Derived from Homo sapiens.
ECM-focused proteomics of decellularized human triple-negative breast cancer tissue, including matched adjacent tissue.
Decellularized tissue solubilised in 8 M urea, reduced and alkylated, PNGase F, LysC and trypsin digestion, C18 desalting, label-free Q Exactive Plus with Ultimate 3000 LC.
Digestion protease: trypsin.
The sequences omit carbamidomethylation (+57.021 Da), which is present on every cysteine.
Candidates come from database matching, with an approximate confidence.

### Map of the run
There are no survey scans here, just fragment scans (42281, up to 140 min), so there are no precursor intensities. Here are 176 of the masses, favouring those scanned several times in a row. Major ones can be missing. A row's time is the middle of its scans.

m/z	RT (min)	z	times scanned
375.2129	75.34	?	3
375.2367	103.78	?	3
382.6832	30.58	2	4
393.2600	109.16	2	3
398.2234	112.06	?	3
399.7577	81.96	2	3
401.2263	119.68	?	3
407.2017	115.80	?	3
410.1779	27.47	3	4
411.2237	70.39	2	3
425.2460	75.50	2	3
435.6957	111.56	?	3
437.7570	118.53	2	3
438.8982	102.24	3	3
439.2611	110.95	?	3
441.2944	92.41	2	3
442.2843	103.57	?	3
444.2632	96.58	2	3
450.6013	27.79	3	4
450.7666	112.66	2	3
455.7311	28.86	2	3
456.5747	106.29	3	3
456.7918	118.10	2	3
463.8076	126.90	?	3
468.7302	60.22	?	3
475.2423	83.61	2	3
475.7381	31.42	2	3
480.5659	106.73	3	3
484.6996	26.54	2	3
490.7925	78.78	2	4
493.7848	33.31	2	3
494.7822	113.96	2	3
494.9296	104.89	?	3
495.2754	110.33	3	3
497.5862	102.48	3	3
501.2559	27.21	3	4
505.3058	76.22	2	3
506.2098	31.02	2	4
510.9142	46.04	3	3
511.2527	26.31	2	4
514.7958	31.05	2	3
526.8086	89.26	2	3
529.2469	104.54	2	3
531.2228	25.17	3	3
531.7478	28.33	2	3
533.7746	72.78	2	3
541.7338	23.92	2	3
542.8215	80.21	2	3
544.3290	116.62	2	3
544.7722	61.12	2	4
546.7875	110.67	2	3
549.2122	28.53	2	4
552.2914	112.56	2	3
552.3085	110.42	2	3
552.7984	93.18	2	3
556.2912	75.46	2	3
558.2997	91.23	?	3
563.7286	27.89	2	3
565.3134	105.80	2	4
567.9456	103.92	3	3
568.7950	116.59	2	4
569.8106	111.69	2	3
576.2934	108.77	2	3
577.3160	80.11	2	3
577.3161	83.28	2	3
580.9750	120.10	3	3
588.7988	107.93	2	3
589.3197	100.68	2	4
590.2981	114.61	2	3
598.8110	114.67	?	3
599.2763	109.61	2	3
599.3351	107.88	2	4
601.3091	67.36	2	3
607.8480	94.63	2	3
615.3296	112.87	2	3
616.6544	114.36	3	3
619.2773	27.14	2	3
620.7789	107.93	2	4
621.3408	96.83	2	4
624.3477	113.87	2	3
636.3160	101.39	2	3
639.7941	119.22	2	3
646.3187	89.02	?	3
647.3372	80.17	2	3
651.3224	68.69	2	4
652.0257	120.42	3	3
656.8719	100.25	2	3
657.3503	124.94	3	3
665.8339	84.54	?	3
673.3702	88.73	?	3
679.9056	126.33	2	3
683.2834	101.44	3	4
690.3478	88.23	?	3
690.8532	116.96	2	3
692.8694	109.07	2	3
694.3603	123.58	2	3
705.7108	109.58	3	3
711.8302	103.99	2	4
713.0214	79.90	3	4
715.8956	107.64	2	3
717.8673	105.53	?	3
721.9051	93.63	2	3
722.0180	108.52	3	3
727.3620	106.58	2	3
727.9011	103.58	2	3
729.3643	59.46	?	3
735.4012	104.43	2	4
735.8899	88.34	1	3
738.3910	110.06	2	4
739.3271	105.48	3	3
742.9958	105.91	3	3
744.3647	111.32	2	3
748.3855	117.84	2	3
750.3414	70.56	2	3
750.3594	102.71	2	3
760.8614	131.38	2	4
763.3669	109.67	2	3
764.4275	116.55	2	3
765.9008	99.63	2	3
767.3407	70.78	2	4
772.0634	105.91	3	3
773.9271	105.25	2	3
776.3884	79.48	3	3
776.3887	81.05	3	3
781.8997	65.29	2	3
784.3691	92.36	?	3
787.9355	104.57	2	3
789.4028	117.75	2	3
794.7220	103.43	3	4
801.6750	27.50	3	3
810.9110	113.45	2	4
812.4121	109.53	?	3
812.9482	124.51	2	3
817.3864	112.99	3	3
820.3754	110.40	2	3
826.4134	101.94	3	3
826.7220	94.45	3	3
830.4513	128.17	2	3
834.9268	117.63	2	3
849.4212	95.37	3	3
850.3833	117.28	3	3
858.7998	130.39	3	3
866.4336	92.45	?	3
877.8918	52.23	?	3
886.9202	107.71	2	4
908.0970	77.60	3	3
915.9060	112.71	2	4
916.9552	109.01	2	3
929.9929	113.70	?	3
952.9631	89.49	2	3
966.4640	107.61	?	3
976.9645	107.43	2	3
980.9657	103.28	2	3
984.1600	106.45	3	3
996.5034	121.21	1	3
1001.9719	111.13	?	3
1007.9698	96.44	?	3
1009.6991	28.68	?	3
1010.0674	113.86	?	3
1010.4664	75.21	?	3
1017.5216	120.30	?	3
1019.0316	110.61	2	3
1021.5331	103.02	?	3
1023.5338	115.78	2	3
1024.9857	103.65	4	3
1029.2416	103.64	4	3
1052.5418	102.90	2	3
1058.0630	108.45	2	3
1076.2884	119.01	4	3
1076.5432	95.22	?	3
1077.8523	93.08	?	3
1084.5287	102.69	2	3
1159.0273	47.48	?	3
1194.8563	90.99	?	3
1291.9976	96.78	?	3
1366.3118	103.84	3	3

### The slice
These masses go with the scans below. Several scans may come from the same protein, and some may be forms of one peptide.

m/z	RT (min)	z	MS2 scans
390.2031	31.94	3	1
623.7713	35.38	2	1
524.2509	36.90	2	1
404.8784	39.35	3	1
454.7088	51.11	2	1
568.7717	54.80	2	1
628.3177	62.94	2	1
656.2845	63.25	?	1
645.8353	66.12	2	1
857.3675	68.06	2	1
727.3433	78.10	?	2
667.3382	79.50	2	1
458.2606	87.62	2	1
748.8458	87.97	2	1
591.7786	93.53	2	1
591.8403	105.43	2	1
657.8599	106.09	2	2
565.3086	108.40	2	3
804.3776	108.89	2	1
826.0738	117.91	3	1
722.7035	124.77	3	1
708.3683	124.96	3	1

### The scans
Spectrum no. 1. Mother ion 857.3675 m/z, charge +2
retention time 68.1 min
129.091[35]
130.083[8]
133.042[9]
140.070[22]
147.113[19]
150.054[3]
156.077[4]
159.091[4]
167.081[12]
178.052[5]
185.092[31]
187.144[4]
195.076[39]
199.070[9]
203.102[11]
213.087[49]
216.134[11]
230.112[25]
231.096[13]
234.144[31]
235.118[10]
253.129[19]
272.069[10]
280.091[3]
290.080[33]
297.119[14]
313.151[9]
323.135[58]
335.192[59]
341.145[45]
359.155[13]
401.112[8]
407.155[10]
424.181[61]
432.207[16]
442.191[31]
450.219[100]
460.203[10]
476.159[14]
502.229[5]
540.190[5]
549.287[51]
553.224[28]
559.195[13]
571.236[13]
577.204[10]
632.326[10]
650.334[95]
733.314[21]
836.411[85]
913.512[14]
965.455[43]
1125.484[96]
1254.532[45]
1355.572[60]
Peptide call: ETQTECEWTVDTSK (very strong, 99%)
Protein: Desmoplakin (DSP, P15924)
Assigned peaks: 147.113 y1 | 234.144 y2 | 335.192 y3 | 450.219 y4 | 549.287 y5 | 650.334 y6 | 836.411 y7 | 965.455 y8 | 1125.484 y9 | 1254.532 y10 | 1355.572 y11 | 231.096 b2 | 359.155 b3 | 460.203 b4 | 216.134 y2-H2O | 432.207 y4-H2O | 632.326 y6-H2O | 733.314 y12-H2O 2+ | 213.087 b2-H2O | 341.145 b3-H2O | 442.191 b4-H2O | 571.236 b5-H2O | 203.102 a2 | 230.112 int. TQ | 272.069 int. EC-H2O | 290.080 int. EC | 476.159 int. CEW | 502.229 int. WTVD | 577.204 int. CEWT | 133.042 imm. C(cam) | 159.091 imm. W

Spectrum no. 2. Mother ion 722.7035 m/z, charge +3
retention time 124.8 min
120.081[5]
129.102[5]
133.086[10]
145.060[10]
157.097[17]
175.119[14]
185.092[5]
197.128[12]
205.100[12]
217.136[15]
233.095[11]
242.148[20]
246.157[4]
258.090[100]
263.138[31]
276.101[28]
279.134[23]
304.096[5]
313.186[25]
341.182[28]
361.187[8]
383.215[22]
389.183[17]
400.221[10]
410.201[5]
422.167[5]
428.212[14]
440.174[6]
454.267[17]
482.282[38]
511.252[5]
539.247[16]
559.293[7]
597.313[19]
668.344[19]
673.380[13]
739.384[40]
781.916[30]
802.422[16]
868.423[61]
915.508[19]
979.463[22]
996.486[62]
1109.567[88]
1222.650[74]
Peptide call: [Carbamyl]-TMIQSPSGVILQEAADVHAR (strong, 90%)
Protein: Desmoplakin (DSP, P15924)
Assigned peaks: 175.119 y1 | 246.157 y2 | 383.215 y3 | 482.282 y4 | 597.313 y5 | 668.344 y6 | 739.384 y7 | 868.423 y8 | 996.486 y9 | 1109.567 y10 | 1222.650 y11 | 781.916 y15 2+ | 145.060 b1 | 276.101 b2 | 389.183 b3 | 979.463 y9-NH3 | 258.090 b2-H2O | 361.187 a3 | 129.102 int. GV-CO | 157.097 int. GV | 185.092 int. SP | 242.148 int. IQ | 341.182 int. PSGV | 454.267 int. PSGVI

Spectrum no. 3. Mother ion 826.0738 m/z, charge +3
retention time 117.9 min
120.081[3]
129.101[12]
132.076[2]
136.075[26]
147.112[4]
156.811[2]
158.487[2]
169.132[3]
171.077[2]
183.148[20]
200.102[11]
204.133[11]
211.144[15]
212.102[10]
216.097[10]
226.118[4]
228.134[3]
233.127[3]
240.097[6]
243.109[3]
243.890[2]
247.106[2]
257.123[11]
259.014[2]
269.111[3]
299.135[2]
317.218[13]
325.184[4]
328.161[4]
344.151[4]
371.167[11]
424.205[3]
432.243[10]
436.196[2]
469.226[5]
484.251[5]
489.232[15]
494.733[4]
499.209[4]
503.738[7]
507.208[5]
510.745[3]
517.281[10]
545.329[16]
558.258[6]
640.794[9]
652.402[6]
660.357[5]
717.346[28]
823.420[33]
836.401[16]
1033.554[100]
Peptide call: [Carbamyl]-AQQIHSQTSQQYPLYDLDLGK (strong, 85%)
Protein: Desmoplakin (DSP, P15924)
Assigned peaks: 147.112 y1 | 204.133 y2 | 317.218 y3 | 432.243 y4 | 545.329 y5 | 660.357 y6 | 823.420 y7 | 1033.554 y9 | 517.281 y9 2+ | 243.109 b2 | 371.167 b3 | 484.251 b4 | 836.401 b7 | 469.226 b8 2+ | 640.794 b11 2+ | 129.101 y1-H2O | 503.738 b9-H2O 2+ | 183.148 int. PL-CO | 211.144 int. PL | 216.097 int. SQ | 257.123 int. QQ | 489.232 int. PLYD | 507.208 int. YDLD | 717.346 int. PLYDLD | 136.075 imm. Y

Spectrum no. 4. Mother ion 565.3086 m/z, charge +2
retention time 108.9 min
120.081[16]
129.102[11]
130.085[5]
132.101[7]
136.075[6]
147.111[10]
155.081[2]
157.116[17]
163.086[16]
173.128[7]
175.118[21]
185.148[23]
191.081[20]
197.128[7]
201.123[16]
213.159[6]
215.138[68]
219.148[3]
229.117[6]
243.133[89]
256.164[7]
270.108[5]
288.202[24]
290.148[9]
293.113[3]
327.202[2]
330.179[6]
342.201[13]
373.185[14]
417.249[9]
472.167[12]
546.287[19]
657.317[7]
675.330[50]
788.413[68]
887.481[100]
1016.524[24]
Peptide call: IEVLEEELR (very strong, 99%)
Protein: Desmoplakin (DSP, P15924)
Assigned peaks: 175.118 y1 | 288.202 y2 | 417.249 y3 | 546.287 y4 | 675.330 y5 | 788.413 y6 | 887.481 y7 | 1016.524 y8 | 243.133 b2 | 342.201 b3 | 657.317 y5-H2O | 215.138 a2 | 201.123 int. EV-CO | 213.159 int. VL | 229.117 int. EV

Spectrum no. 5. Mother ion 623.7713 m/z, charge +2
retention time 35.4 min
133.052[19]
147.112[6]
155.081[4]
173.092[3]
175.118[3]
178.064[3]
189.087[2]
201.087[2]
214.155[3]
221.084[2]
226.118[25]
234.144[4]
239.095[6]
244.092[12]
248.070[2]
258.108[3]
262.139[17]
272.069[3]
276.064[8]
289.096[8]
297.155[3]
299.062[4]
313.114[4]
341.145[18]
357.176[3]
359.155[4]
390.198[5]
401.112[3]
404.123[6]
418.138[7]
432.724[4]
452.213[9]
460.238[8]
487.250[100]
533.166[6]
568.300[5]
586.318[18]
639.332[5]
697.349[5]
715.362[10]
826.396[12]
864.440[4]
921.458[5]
Peptide call: GADCQEVPQDK (very strong, 99%)
Protein: Transcriptional regulator ATRX (ATRX, P46100)
Assigned peaks: 147.112 y1 | 262.139 y2 | 390.198 y3 | 487.250 y4 | 586.318 y5 | 715.362 y6 | 244.092 b3 | 404.123 b4 | 697.349 y6-H2O | 826.396 y7-NH3 | 226.118 int. PQ | 248.070 int. DC-CO | 258.108 int. QE | 276.064 int. DC | 289.096 int. CQ | 341.145 int. PQD | 357.176 int. QEV | 418.138 int. CQE | 533.166 int. DCQE

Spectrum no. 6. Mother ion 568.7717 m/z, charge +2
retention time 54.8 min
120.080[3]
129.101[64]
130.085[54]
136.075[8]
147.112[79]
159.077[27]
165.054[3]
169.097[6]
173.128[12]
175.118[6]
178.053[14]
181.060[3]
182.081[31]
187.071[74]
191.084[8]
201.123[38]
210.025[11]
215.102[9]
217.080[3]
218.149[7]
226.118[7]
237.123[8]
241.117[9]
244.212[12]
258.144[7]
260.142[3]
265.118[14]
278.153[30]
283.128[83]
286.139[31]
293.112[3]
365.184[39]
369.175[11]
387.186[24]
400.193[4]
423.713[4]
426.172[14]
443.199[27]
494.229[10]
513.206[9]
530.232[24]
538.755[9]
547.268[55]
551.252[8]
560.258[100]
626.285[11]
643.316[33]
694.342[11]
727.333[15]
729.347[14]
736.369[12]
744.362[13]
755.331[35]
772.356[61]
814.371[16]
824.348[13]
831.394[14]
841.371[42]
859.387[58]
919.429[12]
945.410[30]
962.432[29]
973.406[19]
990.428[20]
Peptide call: [Carbamyl]-RQDSLESMK (strong, 85%)
Protein: Desmoplakin (DSP, P15924)
Assigned peaks: 147.112 y1 | 278.153 y2 | 365.184 y3 | 494.229 y4 | 694.342 y6 | 443.199 b3 | 530.232 b4 | 643.316 b5 | 772.356 b6 | 859.387 b7 | 990.428 b8 | 129.101 y1-H2O | 130.085 y1-NH3 | 260.142 y2-H2O | 426.172 b3-NH3 | 513.206 b4-NH3 | 626.285 b5-NH3 | 755.331 b6-NH3 | 841.371 b7-H2O | 973.406 b8-NH3 | 744.362 a6 | 831.394 a7 | 962.432 a8 | 560.258 precursor-NH3 2+ | 173.128 int. SL-CO | 201.123 int. SL | 217.080 int. ES

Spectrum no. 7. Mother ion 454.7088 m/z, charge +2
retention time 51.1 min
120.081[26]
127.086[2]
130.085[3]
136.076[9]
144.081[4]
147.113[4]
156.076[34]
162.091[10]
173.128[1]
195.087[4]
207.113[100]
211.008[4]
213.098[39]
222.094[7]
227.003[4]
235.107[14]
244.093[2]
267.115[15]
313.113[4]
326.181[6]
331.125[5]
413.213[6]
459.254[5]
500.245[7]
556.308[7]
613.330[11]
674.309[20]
Peptide call: SFSSSSIGH (very strong, 99%)
Protein: Desmoplakin (DSP, P15924)
Assigned peaks: 156.076 y1 | 213.098 y2 | 326.181 y3 | 413.213 y4 | 207.113 y4 2+ | 500.245 y5 | 674.309 y7 | 235.107 b2 | 195.087 y2-H2O | 120.081 imm. F

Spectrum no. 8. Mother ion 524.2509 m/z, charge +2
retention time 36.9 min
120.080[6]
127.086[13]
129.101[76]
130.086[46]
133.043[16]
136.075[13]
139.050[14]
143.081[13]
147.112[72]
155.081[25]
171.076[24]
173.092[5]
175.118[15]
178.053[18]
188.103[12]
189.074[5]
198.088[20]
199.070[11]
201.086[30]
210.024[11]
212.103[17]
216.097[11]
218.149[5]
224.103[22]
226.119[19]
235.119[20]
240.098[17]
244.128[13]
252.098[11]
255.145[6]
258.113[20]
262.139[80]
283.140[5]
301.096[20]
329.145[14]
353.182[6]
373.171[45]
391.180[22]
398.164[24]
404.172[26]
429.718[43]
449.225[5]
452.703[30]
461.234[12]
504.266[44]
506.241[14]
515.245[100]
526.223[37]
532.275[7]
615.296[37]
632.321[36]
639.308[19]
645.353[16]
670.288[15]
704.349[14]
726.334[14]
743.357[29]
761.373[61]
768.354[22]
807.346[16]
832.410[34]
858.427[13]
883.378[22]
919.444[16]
Peptide call: QSAEQLEDK (very strong, 99%)
Protein: Phosphoacetylglucosamine mutase (PGM3, O95394)
Assigned peaks: 147.112 y1 | 262.139 y2 | 391.180 y3 | 504.266 y4 | 632.321 y5 | 761.373 y6 | 832.410 y7 | 919.444 y8 | 216.097 b2 | 129.101 y1-H2O | 130.086 y1-NH3 | 244.128 y2-H2O | 373.171 y3-H2O | 615.296 y5-NH3 | 743.357 y6-H2O | 198.088 b2-H2O | 199.070 b2-NH3 | 398.164 b4-H2O | 526.223 b5-H2O | 639.308 b6-H2O | 768.354 b7-H2O | 883.378 b8-H2O | 188.103 a2 | 515.245 precursor-H2O 2+ | 173.092 int. AE-CO | 201.086 int. AE | 329.145 int. AEQ

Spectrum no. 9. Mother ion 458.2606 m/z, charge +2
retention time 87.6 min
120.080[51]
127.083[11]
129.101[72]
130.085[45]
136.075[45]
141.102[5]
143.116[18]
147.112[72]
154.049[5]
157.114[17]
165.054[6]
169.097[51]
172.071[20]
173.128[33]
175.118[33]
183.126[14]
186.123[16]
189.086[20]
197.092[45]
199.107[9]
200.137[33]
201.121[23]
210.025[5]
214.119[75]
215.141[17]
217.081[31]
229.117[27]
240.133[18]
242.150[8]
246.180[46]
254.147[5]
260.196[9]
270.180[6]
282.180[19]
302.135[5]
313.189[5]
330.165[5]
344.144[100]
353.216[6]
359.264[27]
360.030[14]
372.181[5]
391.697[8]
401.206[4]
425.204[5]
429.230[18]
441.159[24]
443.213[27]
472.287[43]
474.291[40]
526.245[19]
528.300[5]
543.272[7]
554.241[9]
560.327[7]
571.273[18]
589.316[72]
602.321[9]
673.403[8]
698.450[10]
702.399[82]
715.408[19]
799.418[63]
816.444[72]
Peptide call: VNIDDLVK (very strong, 99%)
Protein: Mitochondrial proton/calcium exchanger protein (LETM1, O95202)
Assigned peaks: 147.112 y1 | 246.180 y2 | 359.264 y3 | 474.291 y4 | 589.316 y5 | 702.399 y6 | 816.444 y7 | 214.119 b2 | 129.101 y1-H2O | 130.085 y1-NH3 | 799.418 y7-NH3 | 197.092 b2-NH3 | 425.204 b4-NH3 | 186.123 a2 | 201.121 int. ID-CO | 229.117 int. ID | 344.144 int. IDD | 443.213 int. DDLV

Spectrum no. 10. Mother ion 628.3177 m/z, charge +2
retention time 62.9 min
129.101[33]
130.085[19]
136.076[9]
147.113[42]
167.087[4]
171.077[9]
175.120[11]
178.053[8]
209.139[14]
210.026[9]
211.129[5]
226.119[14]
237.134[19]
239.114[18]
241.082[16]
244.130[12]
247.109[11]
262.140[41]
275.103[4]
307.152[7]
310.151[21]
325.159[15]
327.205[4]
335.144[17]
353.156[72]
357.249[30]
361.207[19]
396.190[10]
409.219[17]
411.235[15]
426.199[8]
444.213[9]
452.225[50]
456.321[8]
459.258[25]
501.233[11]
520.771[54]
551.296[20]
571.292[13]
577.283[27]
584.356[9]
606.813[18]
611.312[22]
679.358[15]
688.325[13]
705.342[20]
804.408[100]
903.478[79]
Peptide call: [Carbamyl]-ATHVVQSEVDK (strong, 90%)
Protein: ELMO domain-containing protein 2 (ELMOD2, Q8IZ81)
Assigned peaks: 147.113 y1 | 262.140 y2 | 361.207 y3 | 577.283 y5 | 705.342 y6 | 804.408 y7 | 903.478 y8 | 520.771 y9 2+ | 571.292 y10 2+ | 353.156 b3 | 452.225 b4 | 551.296 b5 | 679.358 b6 | 129.101 y1-H2O | 130.085 y1-NH3 | 244.130 y2-H2O | 335.144 b3-H2O | 325.159 a3 | 209.139 int. HV-CO | 237.134 int. HV | 239.114 int. TH | 327.205 int. VVQ

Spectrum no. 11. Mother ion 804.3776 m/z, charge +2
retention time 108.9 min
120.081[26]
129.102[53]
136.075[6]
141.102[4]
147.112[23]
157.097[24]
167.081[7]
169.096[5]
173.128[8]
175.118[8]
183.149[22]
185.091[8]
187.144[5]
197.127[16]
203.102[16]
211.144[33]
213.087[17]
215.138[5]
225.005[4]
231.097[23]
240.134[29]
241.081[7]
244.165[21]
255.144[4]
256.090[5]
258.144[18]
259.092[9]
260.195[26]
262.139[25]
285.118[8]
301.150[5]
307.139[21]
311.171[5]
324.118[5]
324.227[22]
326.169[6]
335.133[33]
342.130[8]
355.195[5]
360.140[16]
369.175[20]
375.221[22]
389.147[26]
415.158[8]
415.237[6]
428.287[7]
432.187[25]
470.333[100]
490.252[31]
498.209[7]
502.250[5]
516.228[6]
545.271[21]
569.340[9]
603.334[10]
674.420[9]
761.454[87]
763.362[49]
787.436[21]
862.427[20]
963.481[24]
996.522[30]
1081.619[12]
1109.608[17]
Peptide call: [Carbamyl]-LTEEETVCLDLDK (strong, 90%)
Protein: Desmoplakin (DSP, P15924)
Assigned peaks: 147.112 y1 | 262.139 y2 | 375.221 y3 | 490.252 y4 | 603.334 y5 | 763.362 y6 | 862.427 y7 | 963.481 y8 | 157.097 b1 | 258.144 b2 | 516.228 b4 | 240.134 b2-H2O | 369.175 b3-H2O | 129.102 a1 | 342.130 int. TEE-H2O | 360.140 int. TEE | 389.147 int. CLD

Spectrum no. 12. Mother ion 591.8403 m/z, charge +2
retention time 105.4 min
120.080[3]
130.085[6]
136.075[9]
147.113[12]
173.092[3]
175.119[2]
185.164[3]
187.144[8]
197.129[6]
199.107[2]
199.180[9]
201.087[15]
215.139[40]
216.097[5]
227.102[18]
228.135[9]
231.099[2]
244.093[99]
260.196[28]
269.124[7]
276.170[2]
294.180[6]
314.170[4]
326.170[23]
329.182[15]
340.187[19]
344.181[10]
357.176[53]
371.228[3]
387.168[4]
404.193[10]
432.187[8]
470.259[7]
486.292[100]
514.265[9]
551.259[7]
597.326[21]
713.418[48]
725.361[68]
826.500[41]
Peptide call: [Carbamyl]-AELIVQPELK (strong, 85%)
Protein: Desmoplakin (DSP, P15924)
Assigned peaks: 147.113 y1 | 260.196 y2 | 486.292 y4 | 713.418 y6 | 826.500 y7 | 244.093 b2 | 357.176 b3 | 470.259 b4 | 130.085 y1-NH3 | 371.228 y3-H2O | 597.326 y5-NH3 | 216.097 a2 | 329.182 a3 | 199.107 int. PE-CO | 227.102 int. PE | 228.135 int. VQ | 340.187 int. PEL

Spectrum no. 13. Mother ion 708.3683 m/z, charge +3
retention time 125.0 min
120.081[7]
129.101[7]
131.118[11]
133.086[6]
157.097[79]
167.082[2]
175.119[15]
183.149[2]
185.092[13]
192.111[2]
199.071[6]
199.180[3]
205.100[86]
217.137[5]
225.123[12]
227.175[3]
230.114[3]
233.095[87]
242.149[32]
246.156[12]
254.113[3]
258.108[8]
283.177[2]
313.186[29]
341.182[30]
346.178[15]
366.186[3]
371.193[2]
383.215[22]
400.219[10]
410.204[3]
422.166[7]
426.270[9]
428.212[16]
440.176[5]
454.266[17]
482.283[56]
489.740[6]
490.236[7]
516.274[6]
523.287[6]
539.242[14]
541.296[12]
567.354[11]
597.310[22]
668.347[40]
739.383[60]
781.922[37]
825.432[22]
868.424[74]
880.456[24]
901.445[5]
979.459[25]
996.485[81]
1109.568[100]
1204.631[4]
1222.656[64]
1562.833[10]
Relative to scan 2, this peptide measures about 43.01 Da lighter. Shared peaks include scan 2's y5, y6, y7, y8, y9, y10, y11 and y15 2+. Shifted by that mass: scan 2's b2 to 233.095, b3 to 346.178.
Peptide call: TMIQSPSGVILQEAADVHAR (very strong, 99%)
Protein: Desmoplakin (DSP, P15924)
Assigned peaks: 175.119 y1 | 246.156 y2 | 383.215 y3 | 192.111 y3 2+ | 482.283 y4 | 597.310 y5 | 668.347 y6 | 739.383 y7 | 868.424 y8 | 996.485 y9 | 1109.568 y10 | 1222.656 y11 | 1562.833 y15 | 781.922 y15 2+ | 825.432 y16 2+ | 233.095 b2 | 346.178 b3 | 901.445 b9 | 366.186 y3-NH3 | 979.459 y9-NH3 | 489.740 y9-H2O 2+ | 490.236 y9-NH3 2+ | 1204.631 y11-H2O | 880.456 y17-H2O 2+ | 205.100 a2 | 129.101 int. GV-CO | 157.097 int. GV | 167.082 int. SP-H2O | 185.092 int. SP | 199.180 int. IL-CO | 227.175 int. IL | 230.114 int. QE-CO | 242.149 int. IQ | 258.108 int. QE | 341.182 int. PSGV | 371.193 int. LQE | 454.266 int. PSGVI | 567.354 int. PSGVIL

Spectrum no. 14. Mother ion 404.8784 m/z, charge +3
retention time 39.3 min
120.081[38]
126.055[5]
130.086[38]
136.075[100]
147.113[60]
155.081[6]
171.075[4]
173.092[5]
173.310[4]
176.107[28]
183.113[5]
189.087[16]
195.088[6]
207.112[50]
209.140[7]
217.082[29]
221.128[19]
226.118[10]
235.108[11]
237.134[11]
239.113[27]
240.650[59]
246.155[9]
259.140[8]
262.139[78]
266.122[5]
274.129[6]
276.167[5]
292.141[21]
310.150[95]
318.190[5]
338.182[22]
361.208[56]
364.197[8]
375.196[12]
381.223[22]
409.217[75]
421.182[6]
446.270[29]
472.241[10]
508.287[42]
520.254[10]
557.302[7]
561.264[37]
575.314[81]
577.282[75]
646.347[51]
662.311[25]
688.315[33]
Against scan 10, this peptide measures about 43.01 Da lighter. Shared peaks include scan 10's y1, y2, y3 and y5. Shifted by that mass: scan 10's b3 to 310.150, b4 to 409.217, b5 to 508.287.
Peptide call: ATHVVQSEVDK (very strong, 99%)
Protein: ELMO domain-containing protein 2 (ELMOD2, Q8IZ81)
Assigned peaks: 147.113 y1 | 262.139 y2 | 361.208 y3 | 577.282 y5 | 173.092 b2 | 310.150 b3 | 409.217 b4 | 508.287 b5 | 130.086 y1-NH3 | 472.241 y4-H2O | 688.315 y6-NH3 | 155.081 b2-H2O | 292.141 b3-H2O | 381.223 a4 | 189.087 int. SE-CO | 209.140 int. HV-CO | 217.082 int. SE | 237.134 int. HV | 239.113 int. TH | 338.182 int. THV

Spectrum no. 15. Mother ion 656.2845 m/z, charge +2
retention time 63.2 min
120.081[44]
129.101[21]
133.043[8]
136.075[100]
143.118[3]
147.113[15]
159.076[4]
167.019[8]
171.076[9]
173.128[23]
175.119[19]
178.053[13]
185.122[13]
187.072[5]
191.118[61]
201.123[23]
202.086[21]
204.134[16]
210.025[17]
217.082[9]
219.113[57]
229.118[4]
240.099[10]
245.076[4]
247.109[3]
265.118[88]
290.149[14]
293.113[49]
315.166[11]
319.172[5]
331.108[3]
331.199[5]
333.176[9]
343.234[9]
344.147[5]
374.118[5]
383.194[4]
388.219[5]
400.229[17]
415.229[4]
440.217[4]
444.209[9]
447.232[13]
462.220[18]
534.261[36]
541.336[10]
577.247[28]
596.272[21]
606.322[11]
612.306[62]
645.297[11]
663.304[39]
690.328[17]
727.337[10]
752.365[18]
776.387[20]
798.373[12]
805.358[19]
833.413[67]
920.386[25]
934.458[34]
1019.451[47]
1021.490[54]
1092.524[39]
Peptide call: YEVDDIDEEGK (very strong, 99%)
Protein: SAGA-associated factor 29 (SGF29, Q96ES7)
Assigned peaks: 147.113 y1 | 204.134 y2 | 333.176 y3 | 462.220 y4 | 577.247 y5 | 690.328 y6 | 805.358 y7 | 920.386 y8 | 1019.451 y9 | 293.113 b2 | 129.101 y1-H2O | 315.166 y3-H2O | 444.209 y4-H2O | 265.118 a2 | 344.147 int. EVD | 374.118 int. DEE | 136.075 imm. Y

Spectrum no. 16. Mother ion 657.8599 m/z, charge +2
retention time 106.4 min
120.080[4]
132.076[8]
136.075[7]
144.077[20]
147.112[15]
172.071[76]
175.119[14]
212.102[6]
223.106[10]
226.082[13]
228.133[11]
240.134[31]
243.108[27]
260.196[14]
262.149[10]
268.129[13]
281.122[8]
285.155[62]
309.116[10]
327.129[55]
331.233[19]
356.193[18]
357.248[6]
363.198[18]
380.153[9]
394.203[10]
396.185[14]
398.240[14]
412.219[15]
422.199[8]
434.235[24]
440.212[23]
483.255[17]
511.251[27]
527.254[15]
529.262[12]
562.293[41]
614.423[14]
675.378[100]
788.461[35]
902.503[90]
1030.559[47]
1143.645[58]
Peptide call: [Carbamyl]-QLQNIIQATSR (strong, 85%)
Protein: Desmoplakin (DSP, P15924)
Assigned peaks: 175.119 y1 | 262.149 y2 | 363.198 y3 | 434.235 y4 | 562.293 y5 | 675.378 y6 | 788.461 y7 | 902.503 y8 | 1030.559 y9 | 1143.645 y10 | 172.071 b1 | 285.155 b2 | 527.254 b4 | 268.129 b2-NH3 | 396.185 b3-NH3 | 144.077 a1 | 228.133 int. NI | 243.108 int. QN | 356.193 int. LQN

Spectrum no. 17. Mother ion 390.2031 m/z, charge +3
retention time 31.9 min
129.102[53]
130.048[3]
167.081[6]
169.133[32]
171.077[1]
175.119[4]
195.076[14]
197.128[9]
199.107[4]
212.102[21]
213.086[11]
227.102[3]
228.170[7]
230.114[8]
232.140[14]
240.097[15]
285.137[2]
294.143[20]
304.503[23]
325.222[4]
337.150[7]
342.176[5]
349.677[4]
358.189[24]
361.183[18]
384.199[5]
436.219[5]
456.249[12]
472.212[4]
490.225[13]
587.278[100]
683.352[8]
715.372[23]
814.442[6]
Peptide call: QEPVKPEEGR (very strong, 99%)
Protein: Transforming protein RhoA (RHOA, P61586)
Assigned peaks: 175.119 y1 | 232.140 y2 | 361.183 y3 | 490.225 y4 | 587.278 y5 | 294.143 y5 2+ | 715.372 y6 | 358.189 y6 2+ | 814.442 y7 | 456.249 y8 2+ | 304.503 y8 3+ | 472.212 y4-H2O | 285.137 y5-H2O 2+ | 349.677 y6-NH3 2+ | 240.097 b2-H2O | 337.150 b3-H2O | 436.219 b4-H2O | 230.114 a2 | 384.199 precursor-H2O 3+ | 169.133 int. PV-CO | 197.128 int. PV | 199.107 int. EP-CO | 227.102 int. EP | 228.170 int. VK | 325.222 int. PVK

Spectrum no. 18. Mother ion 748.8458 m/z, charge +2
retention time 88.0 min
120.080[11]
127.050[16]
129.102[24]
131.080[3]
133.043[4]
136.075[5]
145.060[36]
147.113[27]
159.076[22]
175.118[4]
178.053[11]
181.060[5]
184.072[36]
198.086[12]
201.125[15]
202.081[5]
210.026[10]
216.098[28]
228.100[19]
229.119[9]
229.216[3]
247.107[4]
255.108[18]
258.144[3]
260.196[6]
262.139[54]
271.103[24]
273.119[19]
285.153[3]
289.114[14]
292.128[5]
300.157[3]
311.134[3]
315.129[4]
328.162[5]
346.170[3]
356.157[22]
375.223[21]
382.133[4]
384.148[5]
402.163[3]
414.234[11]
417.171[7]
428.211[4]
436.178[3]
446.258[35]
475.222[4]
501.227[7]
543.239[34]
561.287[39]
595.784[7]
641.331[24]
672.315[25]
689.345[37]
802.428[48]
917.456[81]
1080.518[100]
Peptide call: [Carbamyl]-TGSQYDIQDAIDK (strong, 90%)
Protein: Desmoplakin (DSP, P15924)
Assigned peaks: 147.113 y1 | 262.139 y2 | 375.223 y3 | 446.258 y4 | 561.287 y5 | 689.345 y6 | 802.428 y7 | 917.456 y8 | 1080.518 y9 | 145.060 b1 | 202.081 b2 | 289.114 b3 | 417.171 b4 | 129.102 y1-H2O | 672.315 y6-NH3 | 595.784 y10-H2O 2+ | 184.072 b2-H2O | 271.103 b3-H2O | 198.086 int. SQ-H2O | 201.125 int. DI-CO | 216.098 int. SQ | 229.119 int. DI | 255.108 int. GSQ-H2O | 273.119 int. GSQ | 292.128 int. QY | 300.157 int. DAI | 315.129 int. QDA | 428.211 int. IQDA | 136.075 imm. Y

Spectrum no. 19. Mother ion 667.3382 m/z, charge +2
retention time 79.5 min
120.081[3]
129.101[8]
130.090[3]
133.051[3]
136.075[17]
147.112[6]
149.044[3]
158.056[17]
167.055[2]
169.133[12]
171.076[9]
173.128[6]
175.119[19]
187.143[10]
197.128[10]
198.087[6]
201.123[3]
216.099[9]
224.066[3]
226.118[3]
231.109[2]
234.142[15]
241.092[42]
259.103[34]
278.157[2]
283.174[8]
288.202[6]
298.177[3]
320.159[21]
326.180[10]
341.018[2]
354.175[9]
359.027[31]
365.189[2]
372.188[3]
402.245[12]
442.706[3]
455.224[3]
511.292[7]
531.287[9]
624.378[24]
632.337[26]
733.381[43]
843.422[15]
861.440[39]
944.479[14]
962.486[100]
Peptide call: [Carbamyl]-NTLTQTTENLR (strong, 90%)
Protein: Desmoplakin (DSP, P15924)
Assigned peaks: 175.119 y1 | 288.202 y2 | 402.245 y3 | 531.287 y4 | 632.337 y5 | 733.381 y6 | 861.440 y7 | 962.486 y8 | 158.056 b1 | 259.103 b2 | 372.188 b3 | 843.422 y7-H2O | 944.479 y8-H2O | 241.092 b2-H2O | 354.175 b3-H2O | 455.224 b4-H2O | 231.109 a2

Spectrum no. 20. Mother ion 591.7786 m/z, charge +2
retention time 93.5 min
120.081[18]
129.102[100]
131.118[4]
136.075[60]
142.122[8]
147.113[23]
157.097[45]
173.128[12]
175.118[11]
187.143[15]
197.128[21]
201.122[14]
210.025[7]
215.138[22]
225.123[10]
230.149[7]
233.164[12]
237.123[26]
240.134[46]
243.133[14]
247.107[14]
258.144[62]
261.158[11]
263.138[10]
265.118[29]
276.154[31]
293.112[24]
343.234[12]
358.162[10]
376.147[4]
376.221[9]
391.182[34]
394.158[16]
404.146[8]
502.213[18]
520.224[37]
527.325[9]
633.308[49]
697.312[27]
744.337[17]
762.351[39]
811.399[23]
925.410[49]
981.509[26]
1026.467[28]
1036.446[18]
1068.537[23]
Peptide call: [Carbamyl]-LTYEIEDEK (strong, 90%)
Protein: Desmoplakin (DSP, P15924)
Assigned peaks: 147.113 y1 | 276.154 y2 | 391.182 y3 | 520.224 y4 | 633.308 y5 | 762.351 y6 | 925.410 y7 | 1026.467 y8 | 157.097 b1 | 258.144 b2 | 1036.446 b8 | 502.213 y4-H2O | 744.337 y6-H2O | 240.134 b2-H2O | 129.102 a1 | 230.149 a2 | 215.138 int. EI-CO | 225.123 int. EI-H2O | 237.123 int. TY-CO | 243.133 int. EI | 247.107 int. TY-H2O | 265.118 int. TY | 293.112 int. YE | 358.162 int. IED | 376.147 int. TYE-H2O | 394.158 int. TYE | 136.075 imm. Y

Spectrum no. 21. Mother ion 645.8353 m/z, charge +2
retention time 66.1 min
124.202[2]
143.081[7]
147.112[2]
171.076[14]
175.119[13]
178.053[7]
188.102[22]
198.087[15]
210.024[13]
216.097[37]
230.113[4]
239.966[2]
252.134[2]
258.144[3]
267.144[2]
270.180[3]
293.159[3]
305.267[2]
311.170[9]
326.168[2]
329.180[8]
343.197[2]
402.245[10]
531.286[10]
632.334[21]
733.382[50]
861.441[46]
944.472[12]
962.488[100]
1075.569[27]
Relative to scan 19, this peptide measures about 43.01 Da lighter. The peaks in common include scan 19's y1, y3, y4, y5, y6, y7 and y8. Moved by the same mass: that scan's b2 to 216.097, b3 to 329.180.
Peptide call: NTLTQTTENLR (very strong, 99%)
Protein: Desmoplakin (DSP, P15924)
Assigned peaks: 175.119 y1 | 402.245 y3 | 531.286 y4 | 632.334 y5 | 733.382 y6 | 861.441 y7 | 962.488 y8 | 1075.569 y9 | 216.097 b2 | 329.180 b3 | 944.472 y8-H2O | 198.087 b2-H2O | 311.170 b3-H2O | 188.102 a2 | 230.113 int. TQ | 343.197 int. LTQ

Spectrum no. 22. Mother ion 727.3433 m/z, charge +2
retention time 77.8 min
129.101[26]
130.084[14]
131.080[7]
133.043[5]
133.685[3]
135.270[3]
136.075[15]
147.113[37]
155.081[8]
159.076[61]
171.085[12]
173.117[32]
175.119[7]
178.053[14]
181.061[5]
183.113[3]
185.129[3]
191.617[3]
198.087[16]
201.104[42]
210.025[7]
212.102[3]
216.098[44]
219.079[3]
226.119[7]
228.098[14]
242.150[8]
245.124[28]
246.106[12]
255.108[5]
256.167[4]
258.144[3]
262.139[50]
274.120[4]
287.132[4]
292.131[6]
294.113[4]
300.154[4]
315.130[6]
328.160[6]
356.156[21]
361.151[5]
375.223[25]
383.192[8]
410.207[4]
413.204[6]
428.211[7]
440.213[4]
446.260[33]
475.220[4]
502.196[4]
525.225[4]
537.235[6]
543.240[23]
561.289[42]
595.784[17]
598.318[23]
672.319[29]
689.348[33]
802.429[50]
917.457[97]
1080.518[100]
Against scan 18, this peptide measures about 43.01 Da lighter. Recurring here: that scan's y2, y3, y4, y5, y6, y7, y8 and y9. Moved by the same mass: scan 18's b2 to 159.076, b3 to 246.106.
Peptide call: TGSQYDIQDAIDK (very strong, 99%)
Protein: Desmoplakin (DSP, P15924)
Assigned peaks: 147.113 y1 | 262.139 y2 | 375.223 y3 | 446.260 y4 | 561.289 y5 | 689.348 y6 | 802.429 y7 | 917.457 y8 | 1080.518 y9 | 159.076 b2 | 246.106 b3 | 537.235 b5 | 129.101 y1-H2O | 130.084 y1-NH3 | 672.319 y6-NH3 | 595.784 y10-H2O 2+ | 228.098 b3-H2O | 356.156 b4-H2O | 131.080 a2 | 185.129 int. AI | 198.087 int. SQ-H2O | 216.098 int. SQ | 242.150 int. IQ | 292.131 int. QY | 300.154 int. DAI | 315.130 int. QDA | 428.211 int. IQDA | 136.075 imm. Y

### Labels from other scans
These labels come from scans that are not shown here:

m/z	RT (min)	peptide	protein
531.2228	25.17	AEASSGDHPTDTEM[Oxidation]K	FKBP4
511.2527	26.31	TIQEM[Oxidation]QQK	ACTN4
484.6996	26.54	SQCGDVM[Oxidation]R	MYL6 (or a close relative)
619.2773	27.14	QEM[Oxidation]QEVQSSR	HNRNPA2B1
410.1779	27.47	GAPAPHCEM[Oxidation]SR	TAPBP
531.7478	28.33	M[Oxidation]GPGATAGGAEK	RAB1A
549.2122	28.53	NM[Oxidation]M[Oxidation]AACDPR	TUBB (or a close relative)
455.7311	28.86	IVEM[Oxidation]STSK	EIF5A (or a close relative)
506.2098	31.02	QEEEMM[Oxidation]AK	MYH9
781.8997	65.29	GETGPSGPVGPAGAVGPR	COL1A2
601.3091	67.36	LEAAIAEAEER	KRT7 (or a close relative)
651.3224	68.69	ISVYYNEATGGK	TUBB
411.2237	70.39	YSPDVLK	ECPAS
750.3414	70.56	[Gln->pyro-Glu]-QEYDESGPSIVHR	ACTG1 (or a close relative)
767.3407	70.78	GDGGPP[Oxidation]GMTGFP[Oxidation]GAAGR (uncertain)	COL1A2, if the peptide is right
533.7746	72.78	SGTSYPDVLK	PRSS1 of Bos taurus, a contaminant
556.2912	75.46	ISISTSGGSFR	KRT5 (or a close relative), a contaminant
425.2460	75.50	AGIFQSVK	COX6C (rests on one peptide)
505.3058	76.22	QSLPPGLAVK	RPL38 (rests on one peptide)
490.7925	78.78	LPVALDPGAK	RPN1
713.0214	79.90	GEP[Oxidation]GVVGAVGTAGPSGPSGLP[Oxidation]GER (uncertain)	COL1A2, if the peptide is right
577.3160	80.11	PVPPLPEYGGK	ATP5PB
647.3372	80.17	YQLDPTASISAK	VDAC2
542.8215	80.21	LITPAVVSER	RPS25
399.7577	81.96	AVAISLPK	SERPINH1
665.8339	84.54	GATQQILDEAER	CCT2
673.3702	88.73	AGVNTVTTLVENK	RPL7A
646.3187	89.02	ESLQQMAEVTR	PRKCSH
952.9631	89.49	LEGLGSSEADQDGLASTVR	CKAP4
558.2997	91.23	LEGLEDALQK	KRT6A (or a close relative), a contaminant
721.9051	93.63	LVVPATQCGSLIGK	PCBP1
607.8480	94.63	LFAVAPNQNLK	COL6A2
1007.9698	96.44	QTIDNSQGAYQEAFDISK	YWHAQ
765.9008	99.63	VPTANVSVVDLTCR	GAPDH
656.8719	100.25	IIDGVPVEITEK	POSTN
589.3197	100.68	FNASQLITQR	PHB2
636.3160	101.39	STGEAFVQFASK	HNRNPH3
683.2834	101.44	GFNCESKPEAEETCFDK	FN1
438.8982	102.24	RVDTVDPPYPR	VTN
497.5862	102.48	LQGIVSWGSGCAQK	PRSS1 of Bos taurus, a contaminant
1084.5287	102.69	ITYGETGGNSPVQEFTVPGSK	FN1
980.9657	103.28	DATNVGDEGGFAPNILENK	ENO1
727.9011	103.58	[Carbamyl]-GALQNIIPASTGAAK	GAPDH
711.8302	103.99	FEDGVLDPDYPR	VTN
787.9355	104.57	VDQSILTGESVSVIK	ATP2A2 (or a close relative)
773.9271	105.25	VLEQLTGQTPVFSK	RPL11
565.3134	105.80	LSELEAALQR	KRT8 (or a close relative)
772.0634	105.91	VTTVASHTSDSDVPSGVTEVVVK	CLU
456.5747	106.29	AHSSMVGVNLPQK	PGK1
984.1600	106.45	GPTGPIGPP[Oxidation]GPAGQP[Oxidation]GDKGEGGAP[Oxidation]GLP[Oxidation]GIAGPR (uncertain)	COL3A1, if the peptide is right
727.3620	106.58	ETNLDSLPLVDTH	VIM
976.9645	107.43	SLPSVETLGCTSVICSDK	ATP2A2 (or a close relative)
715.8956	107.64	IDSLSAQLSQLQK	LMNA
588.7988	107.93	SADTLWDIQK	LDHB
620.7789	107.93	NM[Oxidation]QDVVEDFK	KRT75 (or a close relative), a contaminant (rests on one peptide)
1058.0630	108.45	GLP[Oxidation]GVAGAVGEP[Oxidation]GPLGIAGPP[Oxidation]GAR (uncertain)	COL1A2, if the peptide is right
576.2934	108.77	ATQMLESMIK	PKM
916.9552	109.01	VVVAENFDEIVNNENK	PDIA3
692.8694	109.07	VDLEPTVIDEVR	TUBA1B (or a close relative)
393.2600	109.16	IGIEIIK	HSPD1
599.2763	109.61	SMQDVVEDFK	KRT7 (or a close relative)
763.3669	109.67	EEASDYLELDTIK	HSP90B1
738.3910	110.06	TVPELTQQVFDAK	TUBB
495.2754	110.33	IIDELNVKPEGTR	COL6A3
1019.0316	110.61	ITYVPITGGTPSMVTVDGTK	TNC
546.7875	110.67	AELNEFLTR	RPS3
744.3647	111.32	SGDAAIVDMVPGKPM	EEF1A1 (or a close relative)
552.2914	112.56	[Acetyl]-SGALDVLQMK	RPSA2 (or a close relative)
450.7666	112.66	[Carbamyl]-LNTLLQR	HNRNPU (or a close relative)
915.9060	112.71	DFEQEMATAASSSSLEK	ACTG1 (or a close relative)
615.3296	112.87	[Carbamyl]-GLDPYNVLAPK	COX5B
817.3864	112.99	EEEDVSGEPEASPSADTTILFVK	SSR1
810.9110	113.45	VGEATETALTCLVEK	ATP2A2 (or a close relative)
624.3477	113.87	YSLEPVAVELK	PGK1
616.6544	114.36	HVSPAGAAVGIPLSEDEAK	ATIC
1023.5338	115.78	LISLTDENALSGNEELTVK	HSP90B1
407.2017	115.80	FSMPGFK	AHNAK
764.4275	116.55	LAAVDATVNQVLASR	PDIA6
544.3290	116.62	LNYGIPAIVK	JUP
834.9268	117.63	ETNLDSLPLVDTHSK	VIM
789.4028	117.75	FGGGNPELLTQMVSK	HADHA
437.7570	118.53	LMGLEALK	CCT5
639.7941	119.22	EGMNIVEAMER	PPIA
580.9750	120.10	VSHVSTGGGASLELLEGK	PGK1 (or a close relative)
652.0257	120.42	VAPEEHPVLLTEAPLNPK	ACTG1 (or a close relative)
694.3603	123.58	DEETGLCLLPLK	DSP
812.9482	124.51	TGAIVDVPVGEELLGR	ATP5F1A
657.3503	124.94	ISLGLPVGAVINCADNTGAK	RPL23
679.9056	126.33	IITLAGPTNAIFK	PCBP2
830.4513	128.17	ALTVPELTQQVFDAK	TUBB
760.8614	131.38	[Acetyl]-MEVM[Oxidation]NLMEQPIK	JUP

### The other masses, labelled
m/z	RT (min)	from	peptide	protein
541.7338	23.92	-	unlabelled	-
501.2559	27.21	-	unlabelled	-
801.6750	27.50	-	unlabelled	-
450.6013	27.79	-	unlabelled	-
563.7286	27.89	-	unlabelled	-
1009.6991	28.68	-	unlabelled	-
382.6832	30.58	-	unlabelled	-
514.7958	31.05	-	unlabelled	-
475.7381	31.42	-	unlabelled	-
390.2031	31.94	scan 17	QEPVKPEEGR	RHOA
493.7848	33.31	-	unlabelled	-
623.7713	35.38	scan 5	GADCQEVPQDK	ATRX
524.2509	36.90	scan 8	QSAEQLEDK	PGM3
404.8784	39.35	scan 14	ATHVVQSEVDK	ELMOD2
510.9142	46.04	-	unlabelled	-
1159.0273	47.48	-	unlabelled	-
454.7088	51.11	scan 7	SFSSSSIGH	DSP
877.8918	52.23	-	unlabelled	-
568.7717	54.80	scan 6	[Carbamyl]-RQDSLESMK	DSP
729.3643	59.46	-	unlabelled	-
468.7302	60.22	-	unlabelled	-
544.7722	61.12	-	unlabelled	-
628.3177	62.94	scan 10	[Carbamyl]-ATHVVQSEVDK	ELMOD2
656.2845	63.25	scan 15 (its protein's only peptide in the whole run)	YEVDDIDEEGK	SGF29 (rests on one peptide)
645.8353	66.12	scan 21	NTLTQTTENLR	DSP
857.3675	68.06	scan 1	ETQTECEWTVDTSK	DSP
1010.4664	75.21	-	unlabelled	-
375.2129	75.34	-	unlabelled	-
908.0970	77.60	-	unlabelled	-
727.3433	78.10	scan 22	TGSQYDIQDAIDK	DSP
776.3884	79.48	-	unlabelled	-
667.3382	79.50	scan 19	[Carbamyl]-NTLTQTTENLR	DSP
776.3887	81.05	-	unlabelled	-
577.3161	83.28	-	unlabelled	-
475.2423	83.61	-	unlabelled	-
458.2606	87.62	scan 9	VNIDDLVK	LETM1
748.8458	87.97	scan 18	[Carbamyl]-TGSQYDIQDAIDK	DSP
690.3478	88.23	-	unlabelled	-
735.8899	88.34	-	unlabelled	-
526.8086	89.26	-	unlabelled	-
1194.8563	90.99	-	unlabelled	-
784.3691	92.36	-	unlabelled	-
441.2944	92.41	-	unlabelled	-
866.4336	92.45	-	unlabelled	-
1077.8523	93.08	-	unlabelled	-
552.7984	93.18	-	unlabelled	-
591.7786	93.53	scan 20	[Carbamyl]-LTYEIEDEK	DSP
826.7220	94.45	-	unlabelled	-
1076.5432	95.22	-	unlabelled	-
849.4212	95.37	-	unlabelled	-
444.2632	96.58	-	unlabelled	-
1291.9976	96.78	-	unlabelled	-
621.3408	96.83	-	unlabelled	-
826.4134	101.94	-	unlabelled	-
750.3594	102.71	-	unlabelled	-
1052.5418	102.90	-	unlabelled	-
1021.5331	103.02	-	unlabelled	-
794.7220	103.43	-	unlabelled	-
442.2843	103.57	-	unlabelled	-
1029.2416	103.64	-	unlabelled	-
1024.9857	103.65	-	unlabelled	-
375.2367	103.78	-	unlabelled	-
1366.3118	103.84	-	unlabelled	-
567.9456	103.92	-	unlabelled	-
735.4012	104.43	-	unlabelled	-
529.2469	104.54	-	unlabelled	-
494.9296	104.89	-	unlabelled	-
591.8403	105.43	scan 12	[Carbamyl]-AELIVQPELK	DSP
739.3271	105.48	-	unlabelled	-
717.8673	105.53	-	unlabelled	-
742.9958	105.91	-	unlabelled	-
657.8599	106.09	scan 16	[Carbamyl]-QLQNIIQATSR	DSP
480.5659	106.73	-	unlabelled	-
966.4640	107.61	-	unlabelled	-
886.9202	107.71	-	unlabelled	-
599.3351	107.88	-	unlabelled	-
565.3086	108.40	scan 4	IEVLEEELR	DSP
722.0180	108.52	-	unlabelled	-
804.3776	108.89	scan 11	[Carbamyl]-LTEEETVCLDLDK	DSP
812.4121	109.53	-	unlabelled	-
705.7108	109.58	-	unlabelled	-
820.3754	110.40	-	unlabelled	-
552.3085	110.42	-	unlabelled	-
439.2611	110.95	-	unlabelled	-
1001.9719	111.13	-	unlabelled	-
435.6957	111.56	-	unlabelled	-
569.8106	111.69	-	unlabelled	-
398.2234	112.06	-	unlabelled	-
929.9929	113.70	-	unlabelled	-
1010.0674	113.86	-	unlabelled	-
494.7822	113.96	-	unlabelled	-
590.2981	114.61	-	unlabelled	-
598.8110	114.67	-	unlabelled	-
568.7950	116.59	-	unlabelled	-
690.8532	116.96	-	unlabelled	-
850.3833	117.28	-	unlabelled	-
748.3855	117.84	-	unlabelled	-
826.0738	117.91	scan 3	[Carbamyl]-AQQIHSQTSQQYPLYDLDLGK	DSP
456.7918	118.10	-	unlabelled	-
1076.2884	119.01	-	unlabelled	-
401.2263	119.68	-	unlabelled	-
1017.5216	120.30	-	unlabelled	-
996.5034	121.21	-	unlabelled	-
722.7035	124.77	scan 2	[Carbamyl]-TMIQSPSGVILQEAADVHAR	DSP
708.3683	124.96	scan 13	TMIQSPSGVILQEAADVHAR	DSP
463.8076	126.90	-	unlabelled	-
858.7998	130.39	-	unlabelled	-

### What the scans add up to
- Scans 1, 2, 3, 4, 6, 7, 11, 12, 13, 16, 18, 19, 20, 21 and 22: 12 peptides of Desmoplakin (DSP, P15924). These scans cover residues 85-94, 271-281, 791-803, 835-855, 908-916, 983-1002, 1034-1042, 1114-1122, 1414-1424, 1952-1965, 2524-2536 and 2863-2871 of its 2871 residues.